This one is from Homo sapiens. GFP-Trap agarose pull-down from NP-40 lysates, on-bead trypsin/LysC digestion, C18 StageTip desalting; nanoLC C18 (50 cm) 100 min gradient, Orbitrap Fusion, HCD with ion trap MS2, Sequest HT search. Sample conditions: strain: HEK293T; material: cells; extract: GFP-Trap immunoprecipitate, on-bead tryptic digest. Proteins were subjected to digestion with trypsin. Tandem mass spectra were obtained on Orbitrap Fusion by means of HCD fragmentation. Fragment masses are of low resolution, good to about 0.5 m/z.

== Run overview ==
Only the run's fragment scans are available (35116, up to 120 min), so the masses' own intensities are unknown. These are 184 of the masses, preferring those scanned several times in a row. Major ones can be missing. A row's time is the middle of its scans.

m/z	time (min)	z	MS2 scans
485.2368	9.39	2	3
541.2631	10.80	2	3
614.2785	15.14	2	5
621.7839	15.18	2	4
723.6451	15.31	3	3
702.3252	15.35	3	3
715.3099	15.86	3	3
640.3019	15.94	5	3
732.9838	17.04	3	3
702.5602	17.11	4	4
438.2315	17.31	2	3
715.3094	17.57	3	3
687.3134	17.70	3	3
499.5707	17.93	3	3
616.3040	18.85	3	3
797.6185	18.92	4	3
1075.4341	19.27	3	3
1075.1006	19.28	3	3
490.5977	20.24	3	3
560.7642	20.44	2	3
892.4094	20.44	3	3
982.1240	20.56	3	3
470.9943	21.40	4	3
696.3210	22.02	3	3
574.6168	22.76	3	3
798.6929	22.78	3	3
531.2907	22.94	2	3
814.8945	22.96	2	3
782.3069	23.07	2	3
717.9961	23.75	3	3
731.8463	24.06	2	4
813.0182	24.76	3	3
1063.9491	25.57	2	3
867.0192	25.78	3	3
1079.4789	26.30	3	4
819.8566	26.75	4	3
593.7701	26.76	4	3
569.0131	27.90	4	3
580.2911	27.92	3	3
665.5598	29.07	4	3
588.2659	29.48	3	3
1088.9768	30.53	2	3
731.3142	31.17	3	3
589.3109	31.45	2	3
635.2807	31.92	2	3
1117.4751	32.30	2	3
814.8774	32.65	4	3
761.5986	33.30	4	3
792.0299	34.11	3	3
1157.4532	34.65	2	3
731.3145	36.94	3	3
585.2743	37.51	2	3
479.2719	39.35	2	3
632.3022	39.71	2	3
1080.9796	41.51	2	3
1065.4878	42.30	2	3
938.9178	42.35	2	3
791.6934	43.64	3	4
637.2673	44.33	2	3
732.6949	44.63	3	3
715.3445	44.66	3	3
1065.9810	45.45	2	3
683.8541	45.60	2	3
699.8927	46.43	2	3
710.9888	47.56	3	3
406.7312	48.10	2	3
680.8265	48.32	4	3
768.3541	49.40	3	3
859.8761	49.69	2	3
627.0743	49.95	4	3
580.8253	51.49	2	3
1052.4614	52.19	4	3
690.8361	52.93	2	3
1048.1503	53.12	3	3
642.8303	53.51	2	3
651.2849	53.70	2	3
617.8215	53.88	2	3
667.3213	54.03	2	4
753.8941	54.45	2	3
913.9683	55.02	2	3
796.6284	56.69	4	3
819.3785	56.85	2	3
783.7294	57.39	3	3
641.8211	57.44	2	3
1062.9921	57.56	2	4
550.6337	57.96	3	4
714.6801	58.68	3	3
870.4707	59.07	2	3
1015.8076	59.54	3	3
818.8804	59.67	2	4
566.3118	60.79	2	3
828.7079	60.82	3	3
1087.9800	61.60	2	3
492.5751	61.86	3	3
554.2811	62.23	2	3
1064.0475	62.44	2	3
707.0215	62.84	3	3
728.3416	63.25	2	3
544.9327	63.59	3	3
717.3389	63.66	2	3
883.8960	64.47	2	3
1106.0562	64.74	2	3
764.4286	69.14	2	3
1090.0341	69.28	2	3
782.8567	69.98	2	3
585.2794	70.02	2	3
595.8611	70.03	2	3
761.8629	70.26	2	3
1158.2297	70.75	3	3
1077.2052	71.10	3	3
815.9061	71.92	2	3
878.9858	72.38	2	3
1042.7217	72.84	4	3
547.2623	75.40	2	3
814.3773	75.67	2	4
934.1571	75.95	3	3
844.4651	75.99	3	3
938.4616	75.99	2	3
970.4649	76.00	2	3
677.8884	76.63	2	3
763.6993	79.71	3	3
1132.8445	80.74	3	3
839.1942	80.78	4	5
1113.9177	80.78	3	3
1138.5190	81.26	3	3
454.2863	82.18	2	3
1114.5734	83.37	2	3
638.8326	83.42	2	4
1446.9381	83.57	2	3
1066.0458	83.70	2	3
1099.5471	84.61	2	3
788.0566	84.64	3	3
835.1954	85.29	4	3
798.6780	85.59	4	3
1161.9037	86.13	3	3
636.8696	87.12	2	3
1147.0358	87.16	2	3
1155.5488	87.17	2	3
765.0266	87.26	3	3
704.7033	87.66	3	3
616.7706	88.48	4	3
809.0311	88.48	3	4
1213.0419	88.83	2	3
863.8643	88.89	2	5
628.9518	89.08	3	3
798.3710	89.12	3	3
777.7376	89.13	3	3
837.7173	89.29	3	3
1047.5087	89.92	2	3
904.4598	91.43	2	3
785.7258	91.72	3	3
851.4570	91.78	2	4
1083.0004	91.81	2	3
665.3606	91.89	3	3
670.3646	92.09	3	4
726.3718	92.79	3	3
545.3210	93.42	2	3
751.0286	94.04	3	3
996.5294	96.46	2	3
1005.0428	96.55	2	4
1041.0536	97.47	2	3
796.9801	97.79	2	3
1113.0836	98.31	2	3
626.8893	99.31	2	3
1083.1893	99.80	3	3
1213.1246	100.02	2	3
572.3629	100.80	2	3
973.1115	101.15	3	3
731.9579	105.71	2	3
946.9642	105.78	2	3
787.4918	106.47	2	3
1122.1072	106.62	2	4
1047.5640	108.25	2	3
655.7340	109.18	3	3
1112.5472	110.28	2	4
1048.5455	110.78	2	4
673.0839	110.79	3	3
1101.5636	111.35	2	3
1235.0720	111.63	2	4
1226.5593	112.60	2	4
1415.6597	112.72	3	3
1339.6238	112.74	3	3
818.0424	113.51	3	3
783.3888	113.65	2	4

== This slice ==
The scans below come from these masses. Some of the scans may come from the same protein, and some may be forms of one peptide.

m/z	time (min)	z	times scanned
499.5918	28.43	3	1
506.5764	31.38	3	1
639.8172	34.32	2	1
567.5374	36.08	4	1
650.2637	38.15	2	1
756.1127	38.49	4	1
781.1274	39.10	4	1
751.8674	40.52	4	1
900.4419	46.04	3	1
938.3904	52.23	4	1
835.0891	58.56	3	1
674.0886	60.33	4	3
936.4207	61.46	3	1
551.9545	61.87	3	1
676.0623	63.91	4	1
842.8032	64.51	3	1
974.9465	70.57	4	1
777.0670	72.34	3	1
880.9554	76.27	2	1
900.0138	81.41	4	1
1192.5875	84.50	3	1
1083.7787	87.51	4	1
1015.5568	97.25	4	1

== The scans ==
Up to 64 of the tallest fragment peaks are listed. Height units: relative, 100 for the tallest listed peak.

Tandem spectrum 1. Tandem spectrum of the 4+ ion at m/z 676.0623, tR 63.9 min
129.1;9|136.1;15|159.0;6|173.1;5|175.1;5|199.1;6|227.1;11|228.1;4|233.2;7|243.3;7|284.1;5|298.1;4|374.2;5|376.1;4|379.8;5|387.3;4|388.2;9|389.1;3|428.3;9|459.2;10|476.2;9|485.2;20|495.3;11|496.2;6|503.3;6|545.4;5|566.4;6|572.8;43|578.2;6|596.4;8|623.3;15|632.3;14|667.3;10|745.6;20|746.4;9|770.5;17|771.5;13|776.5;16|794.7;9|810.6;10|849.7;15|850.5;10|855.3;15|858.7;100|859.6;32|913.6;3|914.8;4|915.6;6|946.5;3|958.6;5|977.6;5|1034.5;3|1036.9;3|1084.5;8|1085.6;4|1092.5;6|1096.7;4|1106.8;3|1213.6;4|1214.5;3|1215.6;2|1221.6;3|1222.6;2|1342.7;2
Marked peaks: 858.7 [y14++ or y21+++] | 572.8 [y14+++] | 745.6 [y12++] | 770.5 [y7] | 623.3 [b5] | 849.7 [y14-H2O++] | 855.3 [b7-H2O] | 136.1 [Imm-Y] | 495.3 [y4] | 459.2 [b4-NH3] | 476.2 [b4] | 388.2 [b3-NH3] | 129.1 [y1-H2O] | 1084.5 [y9] | 596.4 [y5] | 159.0 [Imm-W] | 284.1 [y2] | 387.3 [b3-H2O] | 1085.6 [y9 isotope] | 1213.6 [y10] | 1214.5 [y10 isotope] | 389.1 [b3-NH3 isotope] | 1342.7 [y11]
Candidates:
1. QEM[+15.9949]AFYSLPEFEEWKSSTPNHK: 99%
From: DNA topoisomerase 2-alpha (TOP2A, P11388)

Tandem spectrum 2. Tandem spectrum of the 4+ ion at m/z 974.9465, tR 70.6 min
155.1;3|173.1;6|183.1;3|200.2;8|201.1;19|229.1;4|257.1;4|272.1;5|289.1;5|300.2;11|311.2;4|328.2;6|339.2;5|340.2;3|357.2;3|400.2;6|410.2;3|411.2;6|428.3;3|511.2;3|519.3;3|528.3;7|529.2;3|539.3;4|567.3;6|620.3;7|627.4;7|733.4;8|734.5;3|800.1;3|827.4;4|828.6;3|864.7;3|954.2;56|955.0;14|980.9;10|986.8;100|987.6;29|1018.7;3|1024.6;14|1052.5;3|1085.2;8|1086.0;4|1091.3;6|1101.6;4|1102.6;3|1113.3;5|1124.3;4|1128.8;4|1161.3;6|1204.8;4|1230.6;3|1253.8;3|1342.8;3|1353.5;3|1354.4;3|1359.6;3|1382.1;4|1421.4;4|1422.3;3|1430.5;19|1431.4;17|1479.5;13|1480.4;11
Marked peaks: 986.8 [y26+++] | 954.2 [y25+++] | 201.1 [b2] | 1430.5 [y25++ or y26-H3PO4++] | 1024.6 [y27+++] | 1479.5 [y26++] | 980.9 [y26-NH3+++ or y26-H2O+++] | 733.4 [y6] | 627.4 [b6] | 620.3 [y5] | 528.3 [b5] | 400.2 [b4] | 173.1 [a2] | 272.1 [b3] | 827.4 [b8] | 1101.6 [y10] | 1204.8 [y21-H3PO4++] | 1102.6 [y10 isotope] | 183.1 [b2-H2O] | 511.2 [b5-NH3] | 734.5 [y6 isotope] | 1230.6 [y11] | 519.3 [y4] | 1253.8 [y21++] | 1359.6 [y12] | 529.2 [b5 isotope]
Candidates:
1. AEAQQVEALPGPSLDQWHRS[+79.9663]AGEEEDGPVLTDEQK: 55%
2. AEAQQVEALPGPS[+79.9663]LDQWHRSAGEEEDGPVLTDEQK: 30%
The peaks do not settle the modification site.
From: ADP-ribosylation factor-like protein 6-interacting protein 4 (ARL6IP4, Q66PJ3)

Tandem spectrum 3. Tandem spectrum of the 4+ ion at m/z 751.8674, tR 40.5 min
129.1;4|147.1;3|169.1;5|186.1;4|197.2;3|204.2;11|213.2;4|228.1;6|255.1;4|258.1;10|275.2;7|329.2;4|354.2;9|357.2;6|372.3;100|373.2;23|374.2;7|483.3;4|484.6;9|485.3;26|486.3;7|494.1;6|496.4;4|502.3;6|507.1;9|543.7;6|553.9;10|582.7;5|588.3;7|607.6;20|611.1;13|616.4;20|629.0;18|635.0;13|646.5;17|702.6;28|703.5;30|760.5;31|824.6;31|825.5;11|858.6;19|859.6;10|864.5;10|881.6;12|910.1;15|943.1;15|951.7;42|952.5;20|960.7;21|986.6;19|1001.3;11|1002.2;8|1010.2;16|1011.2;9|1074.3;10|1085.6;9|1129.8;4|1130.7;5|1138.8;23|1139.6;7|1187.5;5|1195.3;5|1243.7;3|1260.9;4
Marked peaks: 372.3 [y4] | 951.7 [b20-H2O++] | 760.5 [b16++] | 824.6 [b17++] | 703.5 [b14++] | 485.3 [y5] | 373.2 [y4 isotope] | 1138.8 [b23++] | 960.7 [b20++] | 616.4 [y6] | 858.6 [y8] | 986.6 [y9] | 646.5 [b13++] | 1010.2 [b21++] | 910.1 [b19++] | 611.1 [b12++] | 881.6 [b18++] | 204.2 [y2] | 1074.3 [b22++] | 553.9 [b11++] | 859.6 [y8 isotope] | 258.1 [y3-NH3] | 354.2 [y4-H2O or b8++] | 1085.6 [y10] | 486.3 [y5 isotope] | 275.2 [y3] | 1195.3 [b24++] | 496.4 [b10++] | 129.1 [y1-H2O] | 213.2 [b5++] | 1243.7 [y12] | 147.1 [y1] | 197.2 [b2-NH3]
Candidates:
1. GRGGPPGQFHDNANGGQNGTVQEIMIPAGK: 99%
From: Far upstream element-binding protein 2 (KHSRP, Q92945)

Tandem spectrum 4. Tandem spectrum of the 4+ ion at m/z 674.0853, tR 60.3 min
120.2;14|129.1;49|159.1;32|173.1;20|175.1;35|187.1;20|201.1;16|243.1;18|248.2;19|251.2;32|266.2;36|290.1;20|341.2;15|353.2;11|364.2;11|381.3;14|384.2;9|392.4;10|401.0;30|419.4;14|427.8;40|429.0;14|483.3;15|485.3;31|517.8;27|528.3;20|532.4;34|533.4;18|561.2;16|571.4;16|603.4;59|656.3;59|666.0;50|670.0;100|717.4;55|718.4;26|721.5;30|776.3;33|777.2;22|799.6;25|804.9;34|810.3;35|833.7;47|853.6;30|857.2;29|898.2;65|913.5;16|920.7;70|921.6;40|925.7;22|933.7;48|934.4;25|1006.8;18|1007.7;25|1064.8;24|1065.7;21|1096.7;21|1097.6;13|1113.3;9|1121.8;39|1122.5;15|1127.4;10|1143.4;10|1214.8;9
Marked peaks: 670.0 [p-H2O++++] | 920.7 [b15++] | 898.2 [y15++] | 603.4 [y5] | 717.4 [y6] | 933.7 [y16++] | 833.7 [y14++] | 427.8 [y7++] | 1121.8 [y19++] | 266.2 [b2] | 810.3 [y20+++] | 175.1 [y1] | 532.4 [y4] | 776.3 [y13++] | 159.1 [Imm-W] | 721.5 [b18+++] | 517.8 [y13+++] | 718.4 [y6 isotope] | 1064.8 [y18++] | 290.1 [y2] | 248.2 [b2-H2O] | 571.4 [b14+++] | 341.2 [b5++] | 120.2 [Imm-F] | 419.4 [y3] | 1143.4 [b9] | 1214.8 [y20++]
Candidates:
1. HKWNDFAEDSLRVIQHNALEDR: 99%
From: Dynamin-like GTPase OPA1, mitochondrial (OPA1, O60313)

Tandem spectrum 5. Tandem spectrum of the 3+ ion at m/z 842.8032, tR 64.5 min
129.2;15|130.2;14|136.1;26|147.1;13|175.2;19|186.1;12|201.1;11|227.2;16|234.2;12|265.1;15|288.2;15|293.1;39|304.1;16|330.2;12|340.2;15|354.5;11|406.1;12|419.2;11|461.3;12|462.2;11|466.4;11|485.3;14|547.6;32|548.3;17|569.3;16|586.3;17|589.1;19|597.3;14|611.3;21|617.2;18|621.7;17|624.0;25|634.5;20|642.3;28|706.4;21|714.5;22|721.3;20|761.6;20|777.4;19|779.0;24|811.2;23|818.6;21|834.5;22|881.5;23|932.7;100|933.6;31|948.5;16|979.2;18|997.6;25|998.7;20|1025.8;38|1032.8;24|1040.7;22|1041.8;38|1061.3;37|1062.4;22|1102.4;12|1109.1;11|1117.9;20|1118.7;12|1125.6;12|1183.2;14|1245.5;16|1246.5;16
Marked peaks: 932.7 [y17++] | 293.1 [b2] | 1025.8 [y19++] | 1061.3 [y20++] | 136.1 [Imm-Y] | 997.6 [y9] | 1040.7 [b19-H2O++] | 834.5 [y15++] | 1117.9 [y21++] | 227.2 [y2-NH3] | 129.2 [y1-H2O] | 265.1 [a2] | 340.2 [y3-H2O] | 147.1 [y1] | 406.1 [b3] | 1125.6 [y10]
Candidates:
1. YEIASVPVSLQTLKPVTDRANPK: 90%
From: WD repeat-containing protein WRAP73 (WRAP73, Q9P2S5)

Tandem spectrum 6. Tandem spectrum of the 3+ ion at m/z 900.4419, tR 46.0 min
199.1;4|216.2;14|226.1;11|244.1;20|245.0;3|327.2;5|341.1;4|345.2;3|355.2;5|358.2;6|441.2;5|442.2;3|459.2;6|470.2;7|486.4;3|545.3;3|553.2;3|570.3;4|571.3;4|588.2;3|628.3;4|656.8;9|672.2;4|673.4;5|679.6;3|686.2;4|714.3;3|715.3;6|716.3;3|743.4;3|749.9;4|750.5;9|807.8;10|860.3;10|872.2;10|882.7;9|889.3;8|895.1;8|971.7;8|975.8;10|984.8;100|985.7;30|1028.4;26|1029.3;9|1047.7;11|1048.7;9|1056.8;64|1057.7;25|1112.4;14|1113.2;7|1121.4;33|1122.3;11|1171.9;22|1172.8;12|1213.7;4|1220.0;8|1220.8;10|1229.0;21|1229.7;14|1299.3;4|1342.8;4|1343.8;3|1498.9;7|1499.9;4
Marked peaks: 984.8 [y17++] | 1056.8 [y19++] | 1121.4 [y20++] | 1028.4 [y18++] | 1171.9 [y21++] | 1229.0 [y22++] | 244.1 [b2] | 1112.4 [y20-H2O++] | 216.2 [a2] | 226.1 [b2-H2O] | 1047.7 [y19-H2O++] | 975.8 [y17-H2O++] | 807.8 [y14++] | 872.2 [y15++] | 656.8 [y17+++] | 971.7 [y8] | 1498.9 [y13] | 459.2 [b4] | 358.2 [b3] | 715.3 [b7-NH3] | 441.2 [b4-H2O] | 673.4 [y5] | 1499.9 [y13 isotope] | 570.3 [b5-H2O] | 749.9 [y13++] | 1213.7 [y10] | 1342.8 [y11] | 341.1 [b3-NH3] | 628.3 [b6-NH3] | 672.2 [y11++] | 486.4 [y8++] | 714.3 [b7-H2O] | 545.3 [y4] | 588.2 [b5] | 1343.8 [y11 isotope] | 716.3 [b7-NH3 isotope]
Candidates:
1. NENTEGSPQEDGVELEGLKQRLEK: 99%
From: DNA topoisomerase 2-alpha (TOP2A, P11388)

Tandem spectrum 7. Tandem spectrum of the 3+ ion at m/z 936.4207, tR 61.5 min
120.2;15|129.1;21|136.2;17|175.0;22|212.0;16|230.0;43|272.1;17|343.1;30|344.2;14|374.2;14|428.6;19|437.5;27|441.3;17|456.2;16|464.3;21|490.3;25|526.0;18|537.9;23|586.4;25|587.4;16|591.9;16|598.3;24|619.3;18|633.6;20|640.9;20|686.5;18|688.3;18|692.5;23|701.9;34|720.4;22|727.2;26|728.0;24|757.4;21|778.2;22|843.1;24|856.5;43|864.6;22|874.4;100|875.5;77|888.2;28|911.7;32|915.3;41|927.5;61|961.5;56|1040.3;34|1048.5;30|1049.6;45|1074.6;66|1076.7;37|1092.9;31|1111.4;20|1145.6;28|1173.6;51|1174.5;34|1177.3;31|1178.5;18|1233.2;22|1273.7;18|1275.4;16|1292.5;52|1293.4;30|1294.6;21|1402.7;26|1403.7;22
Marked peaks: 874.4 [y7] | 1074.6 [b10] | 927.5 [b9] | 961.5 [y8] | 1292.5 [y11] | 1173.6 [b11] | 856.5 [b8] | 1174.5 [b11 isotope] | 701.9 [b13++] | 1293.4 [y11 isotope] | 1048.5 [y9] | 1145.6 [a11] | 727.2 [b7] | 1402.7 [b13] | 490.3 [y3] | 598.3 [b6] | 537.9 [b10++] | 720.4 [y5] | 1403.7 [b13 isotope] | 464.3 [b9++] | 619.3 [y4] | 272.1 [a3] | 456.2 [b4] | 120.2 [Imm-F]
Candidates:
1. ANNRAAEEAFVNDIDESSPGTEWER: 99%
From: Isoform Non-brain of Clathrin light chain A (CLTA, P09496-2) (or a close relative)

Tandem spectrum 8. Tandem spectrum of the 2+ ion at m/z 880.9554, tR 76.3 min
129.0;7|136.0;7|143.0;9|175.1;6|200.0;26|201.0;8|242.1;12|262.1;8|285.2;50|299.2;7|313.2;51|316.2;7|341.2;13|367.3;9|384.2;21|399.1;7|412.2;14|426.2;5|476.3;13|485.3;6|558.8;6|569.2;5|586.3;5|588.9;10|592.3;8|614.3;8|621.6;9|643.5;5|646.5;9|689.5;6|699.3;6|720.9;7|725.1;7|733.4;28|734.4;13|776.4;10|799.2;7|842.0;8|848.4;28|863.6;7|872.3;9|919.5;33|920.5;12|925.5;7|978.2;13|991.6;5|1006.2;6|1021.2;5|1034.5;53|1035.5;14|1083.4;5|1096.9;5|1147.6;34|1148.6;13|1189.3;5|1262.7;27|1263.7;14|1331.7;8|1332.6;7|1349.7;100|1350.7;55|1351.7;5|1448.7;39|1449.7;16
Marked peaks: 1349.7 [y13] | 1350.7 [y13 isotope] | 1034.5 [y10] | 313.2 [b4] | 285.2 [a4] | 1448.7 [y14] | 1147.6 [y11] | 919.5 [y9] | 848.4 [y8] | 733.4 [y7] | 1262.7 [y12] | 200.0 [b3] | 384.2 [a5] | 1449.7 [y14 isotope] | 1035.5 [y10 isotope] | 1263.7 [y12 isotope] | 412.2 [b5] | 1148.6 [y11 isotope] | 476.3 [y4] | 734.4 [y7 isotope] | 920.5 [y9 isotope] | 646.5 [y6] | 143.0 [b2] | 872.3 [p-H2O++] | 262.1 [y2] | 1331.7 [y13-H2O] | 614.3 [b7] | 725.1 [y14++] | 175.1 [y1] | 699.3 [a8] | 586.3 [a7]
Candidates:
1. AAGLVSDLDADSGLTLSR: 99%
From: Threonine--tRNA ligase, mitochondrial (TARS2, Q9BW92)

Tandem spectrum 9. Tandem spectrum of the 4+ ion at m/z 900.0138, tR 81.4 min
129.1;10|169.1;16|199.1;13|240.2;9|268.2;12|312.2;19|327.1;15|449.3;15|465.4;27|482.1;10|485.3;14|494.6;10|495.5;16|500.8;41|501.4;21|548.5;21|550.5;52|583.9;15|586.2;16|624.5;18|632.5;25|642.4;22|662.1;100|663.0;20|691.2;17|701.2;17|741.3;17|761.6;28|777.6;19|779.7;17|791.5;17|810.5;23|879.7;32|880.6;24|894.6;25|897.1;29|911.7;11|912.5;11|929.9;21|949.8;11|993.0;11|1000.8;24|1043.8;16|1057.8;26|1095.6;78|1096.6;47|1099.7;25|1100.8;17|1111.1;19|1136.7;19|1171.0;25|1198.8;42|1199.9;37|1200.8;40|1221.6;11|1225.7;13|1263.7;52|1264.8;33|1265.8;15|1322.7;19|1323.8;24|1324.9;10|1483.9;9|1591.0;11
Marked peaks: 1095.6 [y11] | 550.5 [b11++] | 1263.7 [y13] | 1096.6 [y11 isotope] | 1198.8 [b12] | 500.8 [b10++] | 1199.9 [b12 isotope] | 1264.8 [y13 isotope] | 879.7 [y18++] | 761.6 [b7] | 465.4 [b9++] | 1057.8 [y22++] | 1099.7 [b11] | 632.5 [y13++] | 1000.8 [b10 or y21-NH3++] | 548.5 [y11++] | 1100.8 [b11 isotope] | 449.3 [y9++] | 583.9 [y12++] | 949.8 [y20-H2O++] | 1483.9 [b15]
Candidates:
1. ILRPAPLPAAVVPSTPTSAPAPTQPAPTPTSGPIGLR: 90%
From: Uncharacterized protein C15orf39 (C15orf39, Q6ZRI6)

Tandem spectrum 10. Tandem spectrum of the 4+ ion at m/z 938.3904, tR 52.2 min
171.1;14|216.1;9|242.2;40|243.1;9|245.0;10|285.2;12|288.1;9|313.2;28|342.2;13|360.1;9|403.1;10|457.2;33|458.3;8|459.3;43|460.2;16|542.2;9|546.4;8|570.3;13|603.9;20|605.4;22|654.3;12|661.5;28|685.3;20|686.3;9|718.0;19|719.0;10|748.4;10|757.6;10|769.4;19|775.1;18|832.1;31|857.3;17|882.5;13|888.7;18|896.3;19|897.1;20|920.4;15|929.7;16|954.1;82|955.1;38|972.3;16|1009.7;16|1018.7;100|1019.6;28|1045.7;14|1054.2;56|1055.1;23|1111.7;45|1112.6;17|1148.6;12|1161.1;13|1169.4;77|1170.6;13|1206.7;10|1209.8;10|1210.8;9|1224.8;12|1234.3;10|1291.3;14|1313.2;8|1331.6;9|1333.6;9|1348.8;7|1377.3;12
Marked peaks: 1018.7 [y18++] | 954.1 [y17++] | 1169.4 [y21++ or b12] | 1054.2 [y19++] | 1111.7 [y20++] | 459.3 [y5] | 242.2 [b3] | 832.1 [y15++] | 661.5 [y12++] | 313.2 [b4] | 603.9 [y11++] | 718.0 [y13++] | 769.4 [b8] | 775.1 [y14++] | 460.2 [y5 isotope] | 171.1 [b2] | 1291.3 [y23++] | 882.5 [b9] | 1377.3 [y25++] | 654.3 [b7] | 285.2 [a4] | 1206.7 [y11] | 288.1 [y3-NH3 or y6++] | 1348.8 [y24++]
Candidates:
1. VAAAPDEDLDGDDEDDAEDENNIDNRTNFDGPSAK as its M+1 isotope: 45%
2. VAAAPDEDLDGDDEDDAEDENN[+0.9840]IDNRTNFDGPSAK: 15%
3. VAAAPDEDLDGDDEDDAEDEN[+0.9840]NIDNRTNFDGPSAK: 15%
4. anything else: 25%
From: EKC/KEOPS complex subunit GON7 (GON7, Q9BXV9), if the peptide is right

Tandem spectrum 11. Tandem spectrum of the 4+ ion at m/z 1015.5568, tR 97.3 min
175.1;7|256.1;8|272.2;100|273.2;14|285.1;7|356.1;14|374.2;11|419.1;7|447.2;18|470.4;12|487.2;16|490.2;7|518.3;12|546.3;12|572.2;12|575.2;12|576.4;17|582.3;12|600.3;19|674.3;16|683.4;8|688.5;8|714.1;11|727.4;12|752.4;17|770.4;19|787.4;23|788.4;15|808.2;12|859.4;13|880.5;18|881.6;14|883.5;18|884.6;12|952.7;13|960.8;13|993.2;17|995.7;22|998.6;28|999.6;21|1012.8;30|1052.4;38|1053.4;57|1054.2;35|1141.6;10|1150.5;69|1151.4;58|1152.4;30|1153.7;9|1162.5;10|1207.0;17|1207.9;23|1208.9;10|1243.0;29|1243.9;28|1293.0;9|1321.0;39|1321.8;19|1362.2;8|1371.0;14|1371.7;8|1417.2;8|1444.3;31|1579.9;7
Marked peaks: 272.2 [y2] | 1150.5 [y21++] | 1053.4 [y30+++] | 1321.0 [y25++] | 1052.4 [y19++] | 1243.0 [y23++] | 998.6 [b10] | 999.6 [b10 isotope] | 600.3 [b6] | 770.4 [y6] | 883.5 [b9-H2O] | 576.4 [y10++] | 752.4 [y6-H2O] | 1207.0 [y22++] | 487.2 [b5] | 356.1 [b4-H2O] | 582.3 [b6-H2O] | 884.6 [b9-H2O isotope] | 374.2 [b4] | 1162.5 [b24++] | 285.1 [b3-H2O] | 175.1 [y1]
Candidates:
1. NSTALISTIPGTYVGVANPVPASLLLNKDPNLGLNRDPR as its M+1 isotope: 30%
2. NSTALISTIPGTYVGVANPVPASLLLNKDPNLGLN[+0.9840]RDPR: 25%
3. NSTALISTIPGTYVGVANPVPASLLLN[+0.9840]KDPNLGLNRDPR: 15%
4. NSTALISTIPGTYVGVANPVPASLLLNKDPN[+0.9840]LGLNRDPR: 10%
5. anything else: 20%
From: BCL-6 corepressor-like protein 1 (BCORL1, Q5H9F3), if the peptide is right

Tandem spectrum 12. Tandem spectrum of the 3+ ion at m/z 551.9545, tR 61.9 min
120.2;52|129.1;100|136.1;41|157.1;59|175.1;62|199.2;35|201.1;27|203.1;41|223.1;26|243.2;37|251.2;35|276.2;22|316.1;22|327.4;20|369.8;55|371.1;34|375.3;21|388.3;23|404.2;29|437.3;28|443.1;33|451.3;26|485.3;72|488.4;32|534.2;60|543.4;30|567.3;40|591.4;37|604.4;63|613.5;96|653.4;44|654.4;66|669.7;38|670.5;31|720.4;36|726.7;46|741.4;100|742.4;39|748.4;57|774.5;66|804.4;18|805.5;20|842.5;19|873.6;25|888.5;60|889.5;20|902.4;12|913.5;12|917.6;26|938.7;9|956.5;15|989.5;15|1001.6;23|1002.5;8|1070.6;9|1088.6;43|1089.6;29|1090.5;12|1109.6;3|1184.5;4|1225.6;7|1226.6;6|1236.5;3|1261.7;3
Marked peaks: 741.4 [y6] | 129.1 [y1-H2O] | 613.5 [y10++] | 654.4 [y5] | 175.1 [a2] | 888.5 [y7] | 120.2 [Imm-F] | 726.7 [y12++] | 653.4 [b6] | 1088.6 [y9] | 136.1 [Imm-Y] | 203.1 [b2] | 567.3 [y4] | 742.4 [y6 isotope] | 669.7 [y11++] | 1089.6 [y9 isotope] | 404.2 [y3] | 1001.6 [y8] | 276.2 [y2] | 316.1 [b3] | 889.5 [y7 isotope] | 327.4 [b6++] | 913.5 [b8] | 1070.6 [y9-H2O] | 1002.5 [y8 isotope] | 1225.6 [y10] | 1226.6 [y10 isotope]
Candidates:
1. SDILHSIFSSYKEK: 99%
From: Importin-5 (IPO5, O00410)

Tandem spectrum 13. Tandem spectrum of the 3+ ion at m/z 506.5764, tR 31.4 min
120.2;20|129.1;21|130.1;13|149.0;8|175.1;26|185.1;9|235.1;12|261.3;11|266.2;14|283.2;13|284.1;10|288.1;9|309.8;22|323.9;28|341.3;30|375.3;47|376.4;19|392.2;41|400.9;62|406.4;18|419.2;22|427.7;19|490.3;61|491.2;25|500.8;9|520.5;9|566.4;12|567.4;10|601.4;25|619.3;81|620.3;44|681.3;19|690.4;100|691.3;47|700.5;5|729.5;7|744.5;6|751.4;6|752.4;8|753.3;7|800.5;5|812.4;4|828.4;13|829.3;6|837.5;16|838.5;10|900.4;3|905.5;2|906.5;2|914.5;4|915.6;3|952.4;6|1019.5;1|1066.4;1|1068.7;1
Compared with scan 4, the neutral mass is about 1175.60 Da lighter. Shared peaks include scan 4's b2, b5++ and y1.
Marked peaks: 690.4 [y6] | 619.3 [y5] | 490.3 [y4] | 375.3 [y3] | 691.3 [y6 isotope] | 341.3 [b5++] | 175.1 [y1] | 601.4 [y5-H2O] | 491.2 [y4 isotope] | 419.2 [y7++] | 120.2 [Imm-F] | 681.3 [b5] | 837.5 [y7] | 266.2 [b2] | 828.4 [b6] | 566.4 [b4] | 838.5 [y7 isotope] | 288.1 [y2] | 500.8 [p-H2O+++] | 952.4 [y8] | 829.3 [b6 isotope] | 1066.4 [y9]
Candidates:
1. HKWNDFAEDSLR: 99%
From: Dynamin-like GTPase OPA1, mitochondrial (OPA1, O60313)

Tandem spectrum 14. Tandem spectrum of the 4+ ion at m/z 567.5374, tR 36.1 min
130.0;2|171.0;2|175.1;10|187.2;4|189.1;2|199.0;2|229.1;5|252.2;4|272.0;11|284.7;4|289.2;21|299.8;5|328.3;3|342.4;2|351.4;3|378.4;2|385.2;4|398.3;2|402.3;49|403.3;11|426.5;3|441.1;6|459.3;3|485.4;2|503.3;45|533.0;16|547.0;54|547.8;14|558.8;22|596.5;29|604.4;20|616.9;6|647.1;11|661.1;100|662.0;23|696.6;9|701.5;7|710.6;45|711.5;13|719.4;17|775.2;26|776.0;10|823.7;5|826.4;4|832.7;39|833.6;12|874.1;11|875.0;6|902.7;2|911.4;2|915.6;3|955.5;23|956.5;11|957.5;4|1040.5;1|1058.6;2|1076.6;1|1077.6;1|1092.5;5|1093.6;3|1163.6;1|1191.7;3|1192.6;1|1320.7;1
Marked peaks: 661.1 [b11++] | 547.0 [b9++] | 402.3 [y3] | 710.6 [b12++] | 503.3 [y4] | 832.7 [b14++] | 596.5 [b10++] | 775.2 [b13++] | 955.5 [b8] | 289.2 [y2] | 604.4 [y5] | 719.4 [y6] | 403.3 [y3 isotope] | 874.1 [b15-H2O++] | 956.5 [b8 isotope] | 175.1 [y1] | 1092.5 [b9] | 252.2 [y4++] | 826.4 [b7] | 385.2 [y3-NH3] | 1093.6 [b9 isotope] | 1191.7 [b10] | 398.3 [b3] | 1192.6 [b10 isotope] | 1076.6 [y9] | 1320.7 [b11]
Candidates:
1. LQRDLEAEHVEVEDTTLNR: 99%
From: BolA-like protein 2 (BOLA2, Q9H3K6)

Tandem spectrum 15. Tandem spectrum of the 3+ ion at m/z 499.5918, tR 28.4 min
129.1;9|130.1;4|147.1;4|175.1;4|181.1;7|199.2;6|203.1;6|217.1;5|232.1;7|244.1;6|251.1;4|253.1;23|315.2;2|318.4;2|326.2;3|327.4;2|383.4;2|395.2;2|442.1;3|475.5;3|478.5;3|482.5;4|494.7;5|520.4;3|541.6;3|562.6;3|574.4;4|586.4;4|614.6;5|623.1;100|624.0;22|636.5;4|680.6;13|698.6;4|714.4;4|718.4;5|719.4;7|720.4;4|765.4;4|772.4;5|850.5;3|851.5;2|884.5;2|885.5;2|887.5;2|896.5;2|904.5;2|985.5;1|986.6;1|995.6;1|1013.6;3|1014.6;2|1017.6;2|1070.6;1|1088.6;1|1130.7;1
Marked peaks: 623.1 [y10++] | 253.1 [b2] | 680.6 [y11++] | 181.1 [y3++] | 232.1 [y2] | 175.1 [y1] | 765.4 [y6] | 574.4 [y9++]
Candidates:
1. HDPLLREFQEGR: 99%
From: Inositol polyphosphate 5-phosphatase K (INPP5K, Q9BT40)

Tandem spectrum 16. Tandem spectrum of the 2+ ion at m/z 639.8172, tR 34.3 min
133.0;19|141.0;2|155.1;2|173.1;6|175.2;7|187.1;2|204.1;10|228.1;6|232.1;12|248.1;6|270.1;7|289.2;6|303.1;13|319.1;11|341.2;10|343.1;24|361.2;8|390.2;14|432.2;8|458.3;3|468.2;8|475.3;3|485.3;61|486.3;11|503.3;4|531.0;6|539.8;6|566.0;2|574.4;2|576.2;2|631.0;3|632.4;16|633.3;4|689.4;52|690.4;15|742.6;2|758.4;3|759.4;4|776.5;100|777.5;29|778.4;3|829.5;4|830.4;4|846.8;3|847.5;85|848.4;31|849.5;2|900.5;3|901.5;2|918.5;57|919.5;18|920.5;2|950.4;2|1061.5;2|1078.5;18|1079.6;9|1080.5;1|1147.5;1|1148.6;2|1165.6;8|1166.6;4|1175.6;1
Marked peaks: none made
Candidates: unknown

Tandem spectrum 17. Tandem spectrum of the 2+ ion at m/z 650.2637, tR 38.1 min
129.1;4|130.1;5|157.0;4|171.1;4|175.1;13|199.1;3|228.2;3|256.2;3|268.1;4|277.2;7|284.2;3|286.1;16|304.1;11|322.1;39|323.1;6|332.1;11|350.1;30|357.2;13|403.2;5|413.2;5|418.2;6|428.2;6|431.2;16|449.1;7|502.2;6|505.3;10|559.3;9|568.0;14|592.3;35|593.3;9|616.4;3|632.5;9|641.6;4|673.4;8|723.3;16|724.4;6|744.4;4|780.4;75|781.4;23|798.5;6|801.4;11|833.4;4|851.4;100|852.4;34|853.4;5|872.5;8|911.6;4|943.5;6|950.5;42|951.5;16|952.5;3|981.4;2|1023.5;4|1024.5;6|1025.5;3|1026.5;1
Marked peaks: 851.4 [y7] | 780.4 [b7] | 852.4 [y7 isotope] | 781.4 [b7 isotope] | 286.1 [y2-H2O] | 431.2 [b4-H2O] | 175.1 [y1] | 304.1 [y2] | 449.1 [b4] | 502.2 [y4-H2O] | 833.4 [y7-H2O] | 157.0 [y1-H2O]
Candidates:
1. [+42.0106]-M[+15.9949]ATSSM[+15.9949]PESER: 90%
From: Isoform 2 of Zinc finger protein 335 (ZNF335, Q9H4Z2-2)

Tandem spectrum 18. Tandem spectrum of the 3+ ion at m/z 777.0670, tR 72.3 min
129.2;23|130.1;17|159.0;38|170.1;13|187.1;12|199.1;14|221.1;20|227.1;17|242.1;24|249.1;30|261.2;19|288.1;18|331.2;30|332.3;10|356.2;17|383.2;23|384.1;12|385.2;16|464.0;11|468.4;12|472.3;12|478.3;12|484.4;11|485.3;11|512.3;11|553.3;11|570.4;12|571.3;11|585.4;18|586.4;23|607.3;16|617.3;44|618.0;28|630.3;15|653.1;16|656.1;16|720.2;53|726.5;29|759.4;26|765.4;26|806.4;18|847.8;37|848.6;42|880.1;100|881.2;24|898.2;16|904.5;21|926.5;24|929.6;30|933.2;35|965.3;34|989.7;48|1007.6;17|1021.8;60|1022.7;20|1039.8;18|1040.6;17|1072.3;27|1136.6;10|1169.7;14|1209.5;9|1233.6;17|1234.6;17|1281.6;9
Marked peaks: 880.1 [y16++] | 1021.8 [y19++] | 720.2 [y6] | 159.0 [Imm-W] | 965.3 [y18++] | 331.2 [y3] | 929.6 [y17++] | 1072.3 [y20++] | 926.5 [b17++] | 288.1 [b2] | 607.3 [y5] | 653.1 [y11++] | 478.3 [y4]
Candidates:
1. WTLAVPGRGSDEVQILEM[+15.9949]PSK: 99%
From: Guanine nucleotide-binding protein subunit beta-like protein 1 (GNB1L, Q9BYB4)

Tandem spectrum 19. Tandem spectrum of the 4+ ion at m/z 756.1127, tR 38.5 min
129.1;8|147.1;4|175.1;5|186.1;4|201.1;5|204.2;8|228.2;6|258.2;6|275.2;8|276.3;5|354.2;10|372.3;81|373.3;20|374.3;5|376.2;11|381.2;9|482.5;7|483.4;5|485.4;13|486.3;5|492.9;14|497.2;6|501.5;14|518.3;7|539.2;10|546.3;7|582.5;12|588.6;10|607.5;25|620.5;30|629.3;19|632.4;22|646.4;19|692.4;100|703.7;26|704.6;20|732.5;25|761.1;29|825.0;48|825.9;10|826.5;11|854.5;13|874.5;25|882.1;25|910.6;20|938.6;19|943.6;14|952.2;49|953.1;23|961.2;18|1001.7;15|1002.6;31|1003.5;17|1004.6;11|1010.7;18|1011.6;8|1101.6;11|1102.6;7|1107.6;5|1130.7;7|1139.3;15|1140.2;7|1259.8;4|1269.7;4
Compared with scan 3, the neutral mass is about 16.98 Da heavier. Recurring here: scan 3's b18++, b20++, b23++, y1, y2, y3, y4 and y5.
Marked peaks: 372.3 [y4] | 952.2 [b20-H2O++] | 825.0 [b17++] | 1002.6 [y9] | 761.1 [b16++] | 703.7 [b14++] | 882.1 [b18++] | 607.5 [b19+++] | 874.5 [y8] | 732.5 [b15++] | 632.4 [y6] | 910.6 [b19++] | 373.3 [y4 isotope] | 646.4 [b13++] | 961.2 [b20++] | 1010.7 [b21++] | 1003.5 [y9 isotope] | 1001.7 [b21-H2O++] | 1139.3 [b23++] | 854.5 [b9] | 485.4 [y5] | 1101.6 [y10] | 826.5 [a9] | 588.6 [b18+++] | 354.2 [b8++ or y4-H2O] | 204.2 [y2] | 129.1 [y1-H2O] | 275.2 [y3] | 1102.6 [y10 isotope] | 258.2 [y3-NH3] | 486.3 [y5 isotope] | 147.1 [y1] | 1259.8 [y12]
Candidates:
1. GRGGPPGQFHDNAN[+0.9840]GGQNGTVQEIM[+15.9949]IPAGK: 75%
2. GRGGPPGQFHDN[+0.9840]ANGGQNGTVQEIM[+15.9949]IPAGK: 10%
3. anything else: 15%
The peaks do not settle the modification site.
From: Far upstream element-binding protein 2 (KHSRP, Q92945)

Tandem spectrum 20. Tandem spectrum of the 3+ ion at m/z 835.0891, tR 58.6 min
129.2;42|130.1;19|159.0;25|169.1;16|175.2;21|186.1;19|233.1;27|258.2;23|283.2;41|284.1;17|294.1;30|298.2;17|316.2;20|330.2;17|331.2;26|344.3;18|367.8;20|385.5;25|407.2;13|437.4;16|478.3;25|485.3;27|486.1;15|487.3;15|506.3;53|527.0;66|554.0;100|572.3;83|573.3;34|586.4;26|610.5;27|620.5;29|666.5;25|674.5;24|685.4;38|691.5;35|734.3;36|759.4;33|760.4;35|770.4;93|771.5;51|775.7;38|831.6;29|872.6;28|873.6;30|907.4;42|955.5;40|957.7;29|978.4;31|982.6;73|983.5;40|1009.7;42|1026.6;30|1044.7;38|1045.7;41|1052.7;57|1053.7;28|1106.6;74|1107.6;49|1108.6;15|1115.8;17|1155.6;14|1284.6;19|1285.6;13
Marked peaks: 554.0 [y9++] | 1106.6 [y9] | 506.3 [b4] | 1107.6 [y9 isotope] | 907.4 [y15++] | 1009.7 [y8] | 129.2 [y1-H2O] | 955.5 [b8] | 691.5 [b6] | 759.4 [y6] | 294.1 [b2] | 1026.6 [b9] | 831.6 [y14++] | 620.5 [b5] | 872.6 [y7] | 610.5 [y10++] | 478.3 [b8++ or a4] | 258.2 [y2-NH3] | 1284.6 [b11] | 1155.6 [b10] | 1285.6 [b11 isotope]
Candidates:
1. HRLVNAC[+47.9847]LAEELPHIHAFEQK: 90%
From: BolA-like protein 2 (BOLA2, Q9H3K6)

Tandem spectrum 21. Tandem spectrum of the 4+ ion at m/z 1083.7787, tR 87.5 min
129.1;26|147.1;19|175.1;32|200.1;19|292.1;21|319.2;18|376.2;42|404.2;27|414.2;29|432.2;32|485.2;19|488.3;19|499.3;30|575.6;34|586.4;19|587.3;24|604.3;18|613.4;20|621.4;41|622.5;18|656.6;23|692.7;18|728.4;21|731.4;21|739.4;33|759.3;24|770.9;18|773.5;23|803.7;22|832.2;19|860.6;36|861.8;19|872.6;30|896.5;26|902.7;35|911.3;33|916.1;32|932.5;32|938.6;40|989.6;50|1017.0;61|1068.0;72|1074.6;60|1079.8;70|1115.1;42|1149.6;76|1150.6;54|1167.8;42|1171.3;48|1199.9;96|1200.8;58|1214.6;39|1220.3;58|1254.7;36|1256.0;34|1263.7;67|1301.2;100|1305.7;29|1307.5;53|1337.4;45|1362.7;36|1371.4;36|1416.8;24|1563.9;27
Marked peaks: 1199.9 [y20++] | 1149.6 [y10] | 1263.7 [y11] | 1220.3 [y31+++] | 1150.6 [y10 isotope] | 989.6 [b9] | 1171.3 [y19++] | 1115.1 [y29+++] | 621.4 [y5] | 938.6 [y8] | 1371.4 [y23++] | 860.6 [b16++ or b8] | 1256.0 [y21++] | 575.6 [y10++] | 911.3 [b17++] | 739.4 [b14++] | 175.1 [b2] | 432.2 [b5] | 414.2 [b5-H2O] | 129.1 [y1-H2O] | 147.1 [y1 or a2] | 622.5 [y5 isotope] | 319.2 [b4]
Candidates:
1. SSSGLLEWESKSDALETLGFLNHYQM[+15.9949]KNPNGPYPYTLK as its M+1 isotope: 60%
2. SSSGLLEWESKSDALETLGFLNHYQM[+15.9949]KNPN[+0.9840]GPYPYTLK: 20%
3. SSSGLLEWESKSDALETLGFLNHYQ[+0.9840]M[+15.9949]KNPNGPYPYTLK: 5%
4. anything else: 15%
From: Heterogeneous nuclear ribonucleoprotein L (HNRNPL, P14866)

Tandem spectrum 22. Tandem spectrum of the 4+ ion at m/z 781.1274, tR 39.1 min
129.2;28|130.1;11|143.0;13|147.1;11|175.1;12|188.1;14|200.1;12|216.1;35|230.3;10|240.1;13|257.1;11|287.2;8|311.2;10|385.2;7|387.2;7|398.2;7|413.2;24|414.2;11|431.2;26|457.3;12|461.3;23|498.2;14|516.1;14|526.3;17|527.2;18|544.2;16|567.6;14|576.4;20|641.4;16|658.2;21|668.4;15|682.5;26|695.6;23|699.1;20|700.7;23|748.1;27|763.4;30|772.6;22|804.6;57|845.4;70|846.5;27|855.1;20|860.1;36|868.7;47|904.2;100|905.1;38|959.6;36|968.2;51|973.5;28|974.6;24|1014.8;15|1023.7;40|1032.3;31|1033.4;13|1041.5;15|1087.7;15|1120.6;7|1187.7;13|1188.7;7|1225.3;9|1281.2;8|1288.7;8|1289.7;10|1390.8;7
Marked peaks: 904.2 [y16++] | 845.4 [y7] | 804.6 [y14++] | 968.2 [y17++ or b18++] | 868.7 [y15++] | 860.1 [y23+++] | 216.1 [b2] | 1032.3 [y18++] | 129.2 [y1-H2O] | 973.5 [y8] | 846.5 [y7 isotope] | 431.2 [b4] | 413.2 [b4-H2O] | 695.6 [y12++] | 461.3 [y3] | 576.4 [y4] | 527.2 [b5-NH3] | 526.3 [b5-H2O] | 641.4 [b6-NH3] | 544.2 [b5] | 1041.5 [b10-H2O] | 188.1 [a2] | 1187.7 [y10 or b22++] | 147.1 [y1] | 1289.7 [y23++] | 1288.7 [y11] | 387.2 [b7++]
Candidates:
1. NTNTINN[+0.9840]GTQQQAQSMTTTIKPGDDWKK: 55%
2. NTNTINNGTQQ[+0.9840]QAQSMTTTIKPGDDWKK: 10%
3. NTNTINNGTQQQ[+0.9840]AQSMTTTIKPGDDWKK: 10%
4. NTNTINNGTQ[+0.9840]QQAQSMTTTIKPGDDWKK: 10%
5. anything else: 15%
The peaks do not settle the modification site.
From: Probable ATP-dependent RNA helicase DDX6 (DDX6, P26196)

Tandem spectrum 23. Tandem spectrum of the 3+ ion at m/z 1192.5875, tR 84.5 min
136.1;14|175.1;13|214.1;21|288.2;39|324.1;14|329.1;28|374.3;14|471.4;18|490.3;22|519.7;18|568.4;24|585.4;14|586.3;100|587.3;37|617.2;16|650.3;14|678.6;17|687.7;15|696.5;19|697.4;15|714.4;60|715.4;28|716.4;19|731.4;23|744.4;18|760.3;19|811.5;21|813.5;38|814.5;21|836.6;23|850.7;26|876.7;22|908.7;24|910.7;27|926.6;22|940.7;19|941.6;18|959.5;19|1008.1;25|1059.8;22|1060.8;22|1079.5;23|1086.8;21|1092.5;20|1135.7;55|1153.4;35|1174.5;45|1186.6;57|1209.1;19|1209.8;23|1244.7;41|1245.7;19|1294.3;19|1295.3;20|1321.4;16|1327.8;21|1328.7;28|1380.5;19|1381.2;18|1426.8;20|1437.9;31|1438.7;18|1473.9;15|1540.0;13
Marked peaks: 1186.6 [p-H2O+++] | 1244.7 [y22++] | 288.2 [y2] | 1437.9 [y26++] | 329.1 [b3] | 490.3 [y4] | 214.1 [a2] | 1380.5 [y25++] | 1209.1 [y21++] | 1294.3 [y23++] | 650.3 [y16+++] | 136.1 [Imm-Y] | 175.1 [y1]
Candidates:
1. QISSTLADTAVAAQVNGEPYDLERPLETDSDLR as its M+1 isotope: 30%
2. anything else: 70%
From: Threonine--tRNA ligase, mitochondrial (TARS2, Q9BW92), if the peptide is right

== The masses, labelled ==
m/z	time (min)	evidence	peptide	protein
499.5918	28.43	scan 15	HDPLLREFQEGR	INPP5K
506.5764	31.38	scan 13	HKWNDFAEDSLR	OPA1
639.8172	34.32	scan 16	unassigned	-
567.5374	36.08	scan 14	LQRDLEAEHVEVEDTTLNR	BOLA2
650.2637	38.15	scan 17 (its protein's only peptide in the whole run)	[+42.0106]-M[+15.9949]ATSSM[+15.9949]PESER	ZNF335 (rests on one peptide)
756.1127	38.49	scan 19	GRGGPPGQFHDNAN[+0.9840]GGQNGTVQEIM[+15.9949]IPAGK (site uncertain)	KHSRP
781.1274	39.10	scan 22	NTNTINN[+0.9840]GTQQQAQSMTTTIKPGDDWKK (site uncertain)	DDX6
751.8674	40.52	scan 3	GRGGPPGQFHDNANGGQNGTVQEIMIPAGK	KHSRP
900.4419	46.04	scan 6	NENTEGSPQEDGVELEGLKQRLEK	TOP2A
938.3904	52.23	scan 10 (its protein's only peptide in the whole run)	VAAAPDEDLDGDDEDDAEDENNIDNRTNFDGPSAK as its M+1 isotope (only a guess)	GON7, if the peptide is right (rests on one peptide)
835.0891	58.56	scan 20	HRLVNAC[+47.9847]LAEELPHIHAFEQK	BOLA2
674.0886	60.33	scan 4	HKWNDFAEDSLRVIQHNALEDR	OPA1
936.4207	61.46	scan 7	ANNRAAEEAFVNDIDESSPGTEWER	CLTA (or a close relative)
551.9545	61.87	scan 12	SDILHSIFSSYKEK	IPO5
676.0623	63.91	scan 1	QEM[+15.9949]AFYSLPEFEEWKSSTPNHK	TOP2A
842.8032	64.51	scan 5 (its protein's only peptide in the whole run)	YEIASVPVSLQTLKPVTDRANPK	WRAP73 (rests on one peptide)
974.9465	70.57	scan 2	AEAQQVEALPGPSLDQWHRS[+79.9663]AGEEEDGPVLTDEQK (site uncertain)	ARL6IP4
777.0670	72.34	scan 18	WTLAVPGRGSDEVQILEM[+15.9949]PSK	GNB1L
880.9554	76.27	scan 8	AAGLVSDLDADSGLTLSR	TARS2
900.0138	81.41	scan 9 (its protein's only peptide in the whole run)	ILRPAPLPAAVVPSTPTSAPAPTQPAPTPTSGPIGLR	C15orf39 (rests on one peptide)
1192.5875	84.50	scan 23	QISSTLADTAVAAQVNGEPYDLERPLETDSDLR as its M+1 isotope (only a guess)	TARS2, if the peptide is right
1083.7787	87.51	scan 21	SSSGLLEWESKSDALETLGFLNHYQM[+15.9949]KNPNGPYPYTLK as its M+1 isotope (modification uncertain)	HNRNPL
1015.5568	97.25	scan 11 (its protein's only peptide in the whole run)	NSTALISTIPGTYVGVANPVPASLLLNKDPNLGLNRDPR as its M+1 isotope (only a guess)	BCORL1, if the peptide is right (rests on one peptide)

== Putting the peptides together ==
- Scans 1 and 6: 2 peptides of DNA topoisomerase 2-alpha (TOP2A, P11388). These scans cover residues 585-606 and 1241-1264 of its 1531 residues.
- Scans 4 and 13: 2 peptides of Dynamin-like GTPase OPA1, mitochondrial (OPA1, O60313). These scans cover residues 712-733 of its 960 residues.
- Scans 14 and 20: 2 peptides of BolA-like protein 2 (BOLA2, Q9H3K6). These scans cover residues 12-30 and 53-73 of its 86 residues.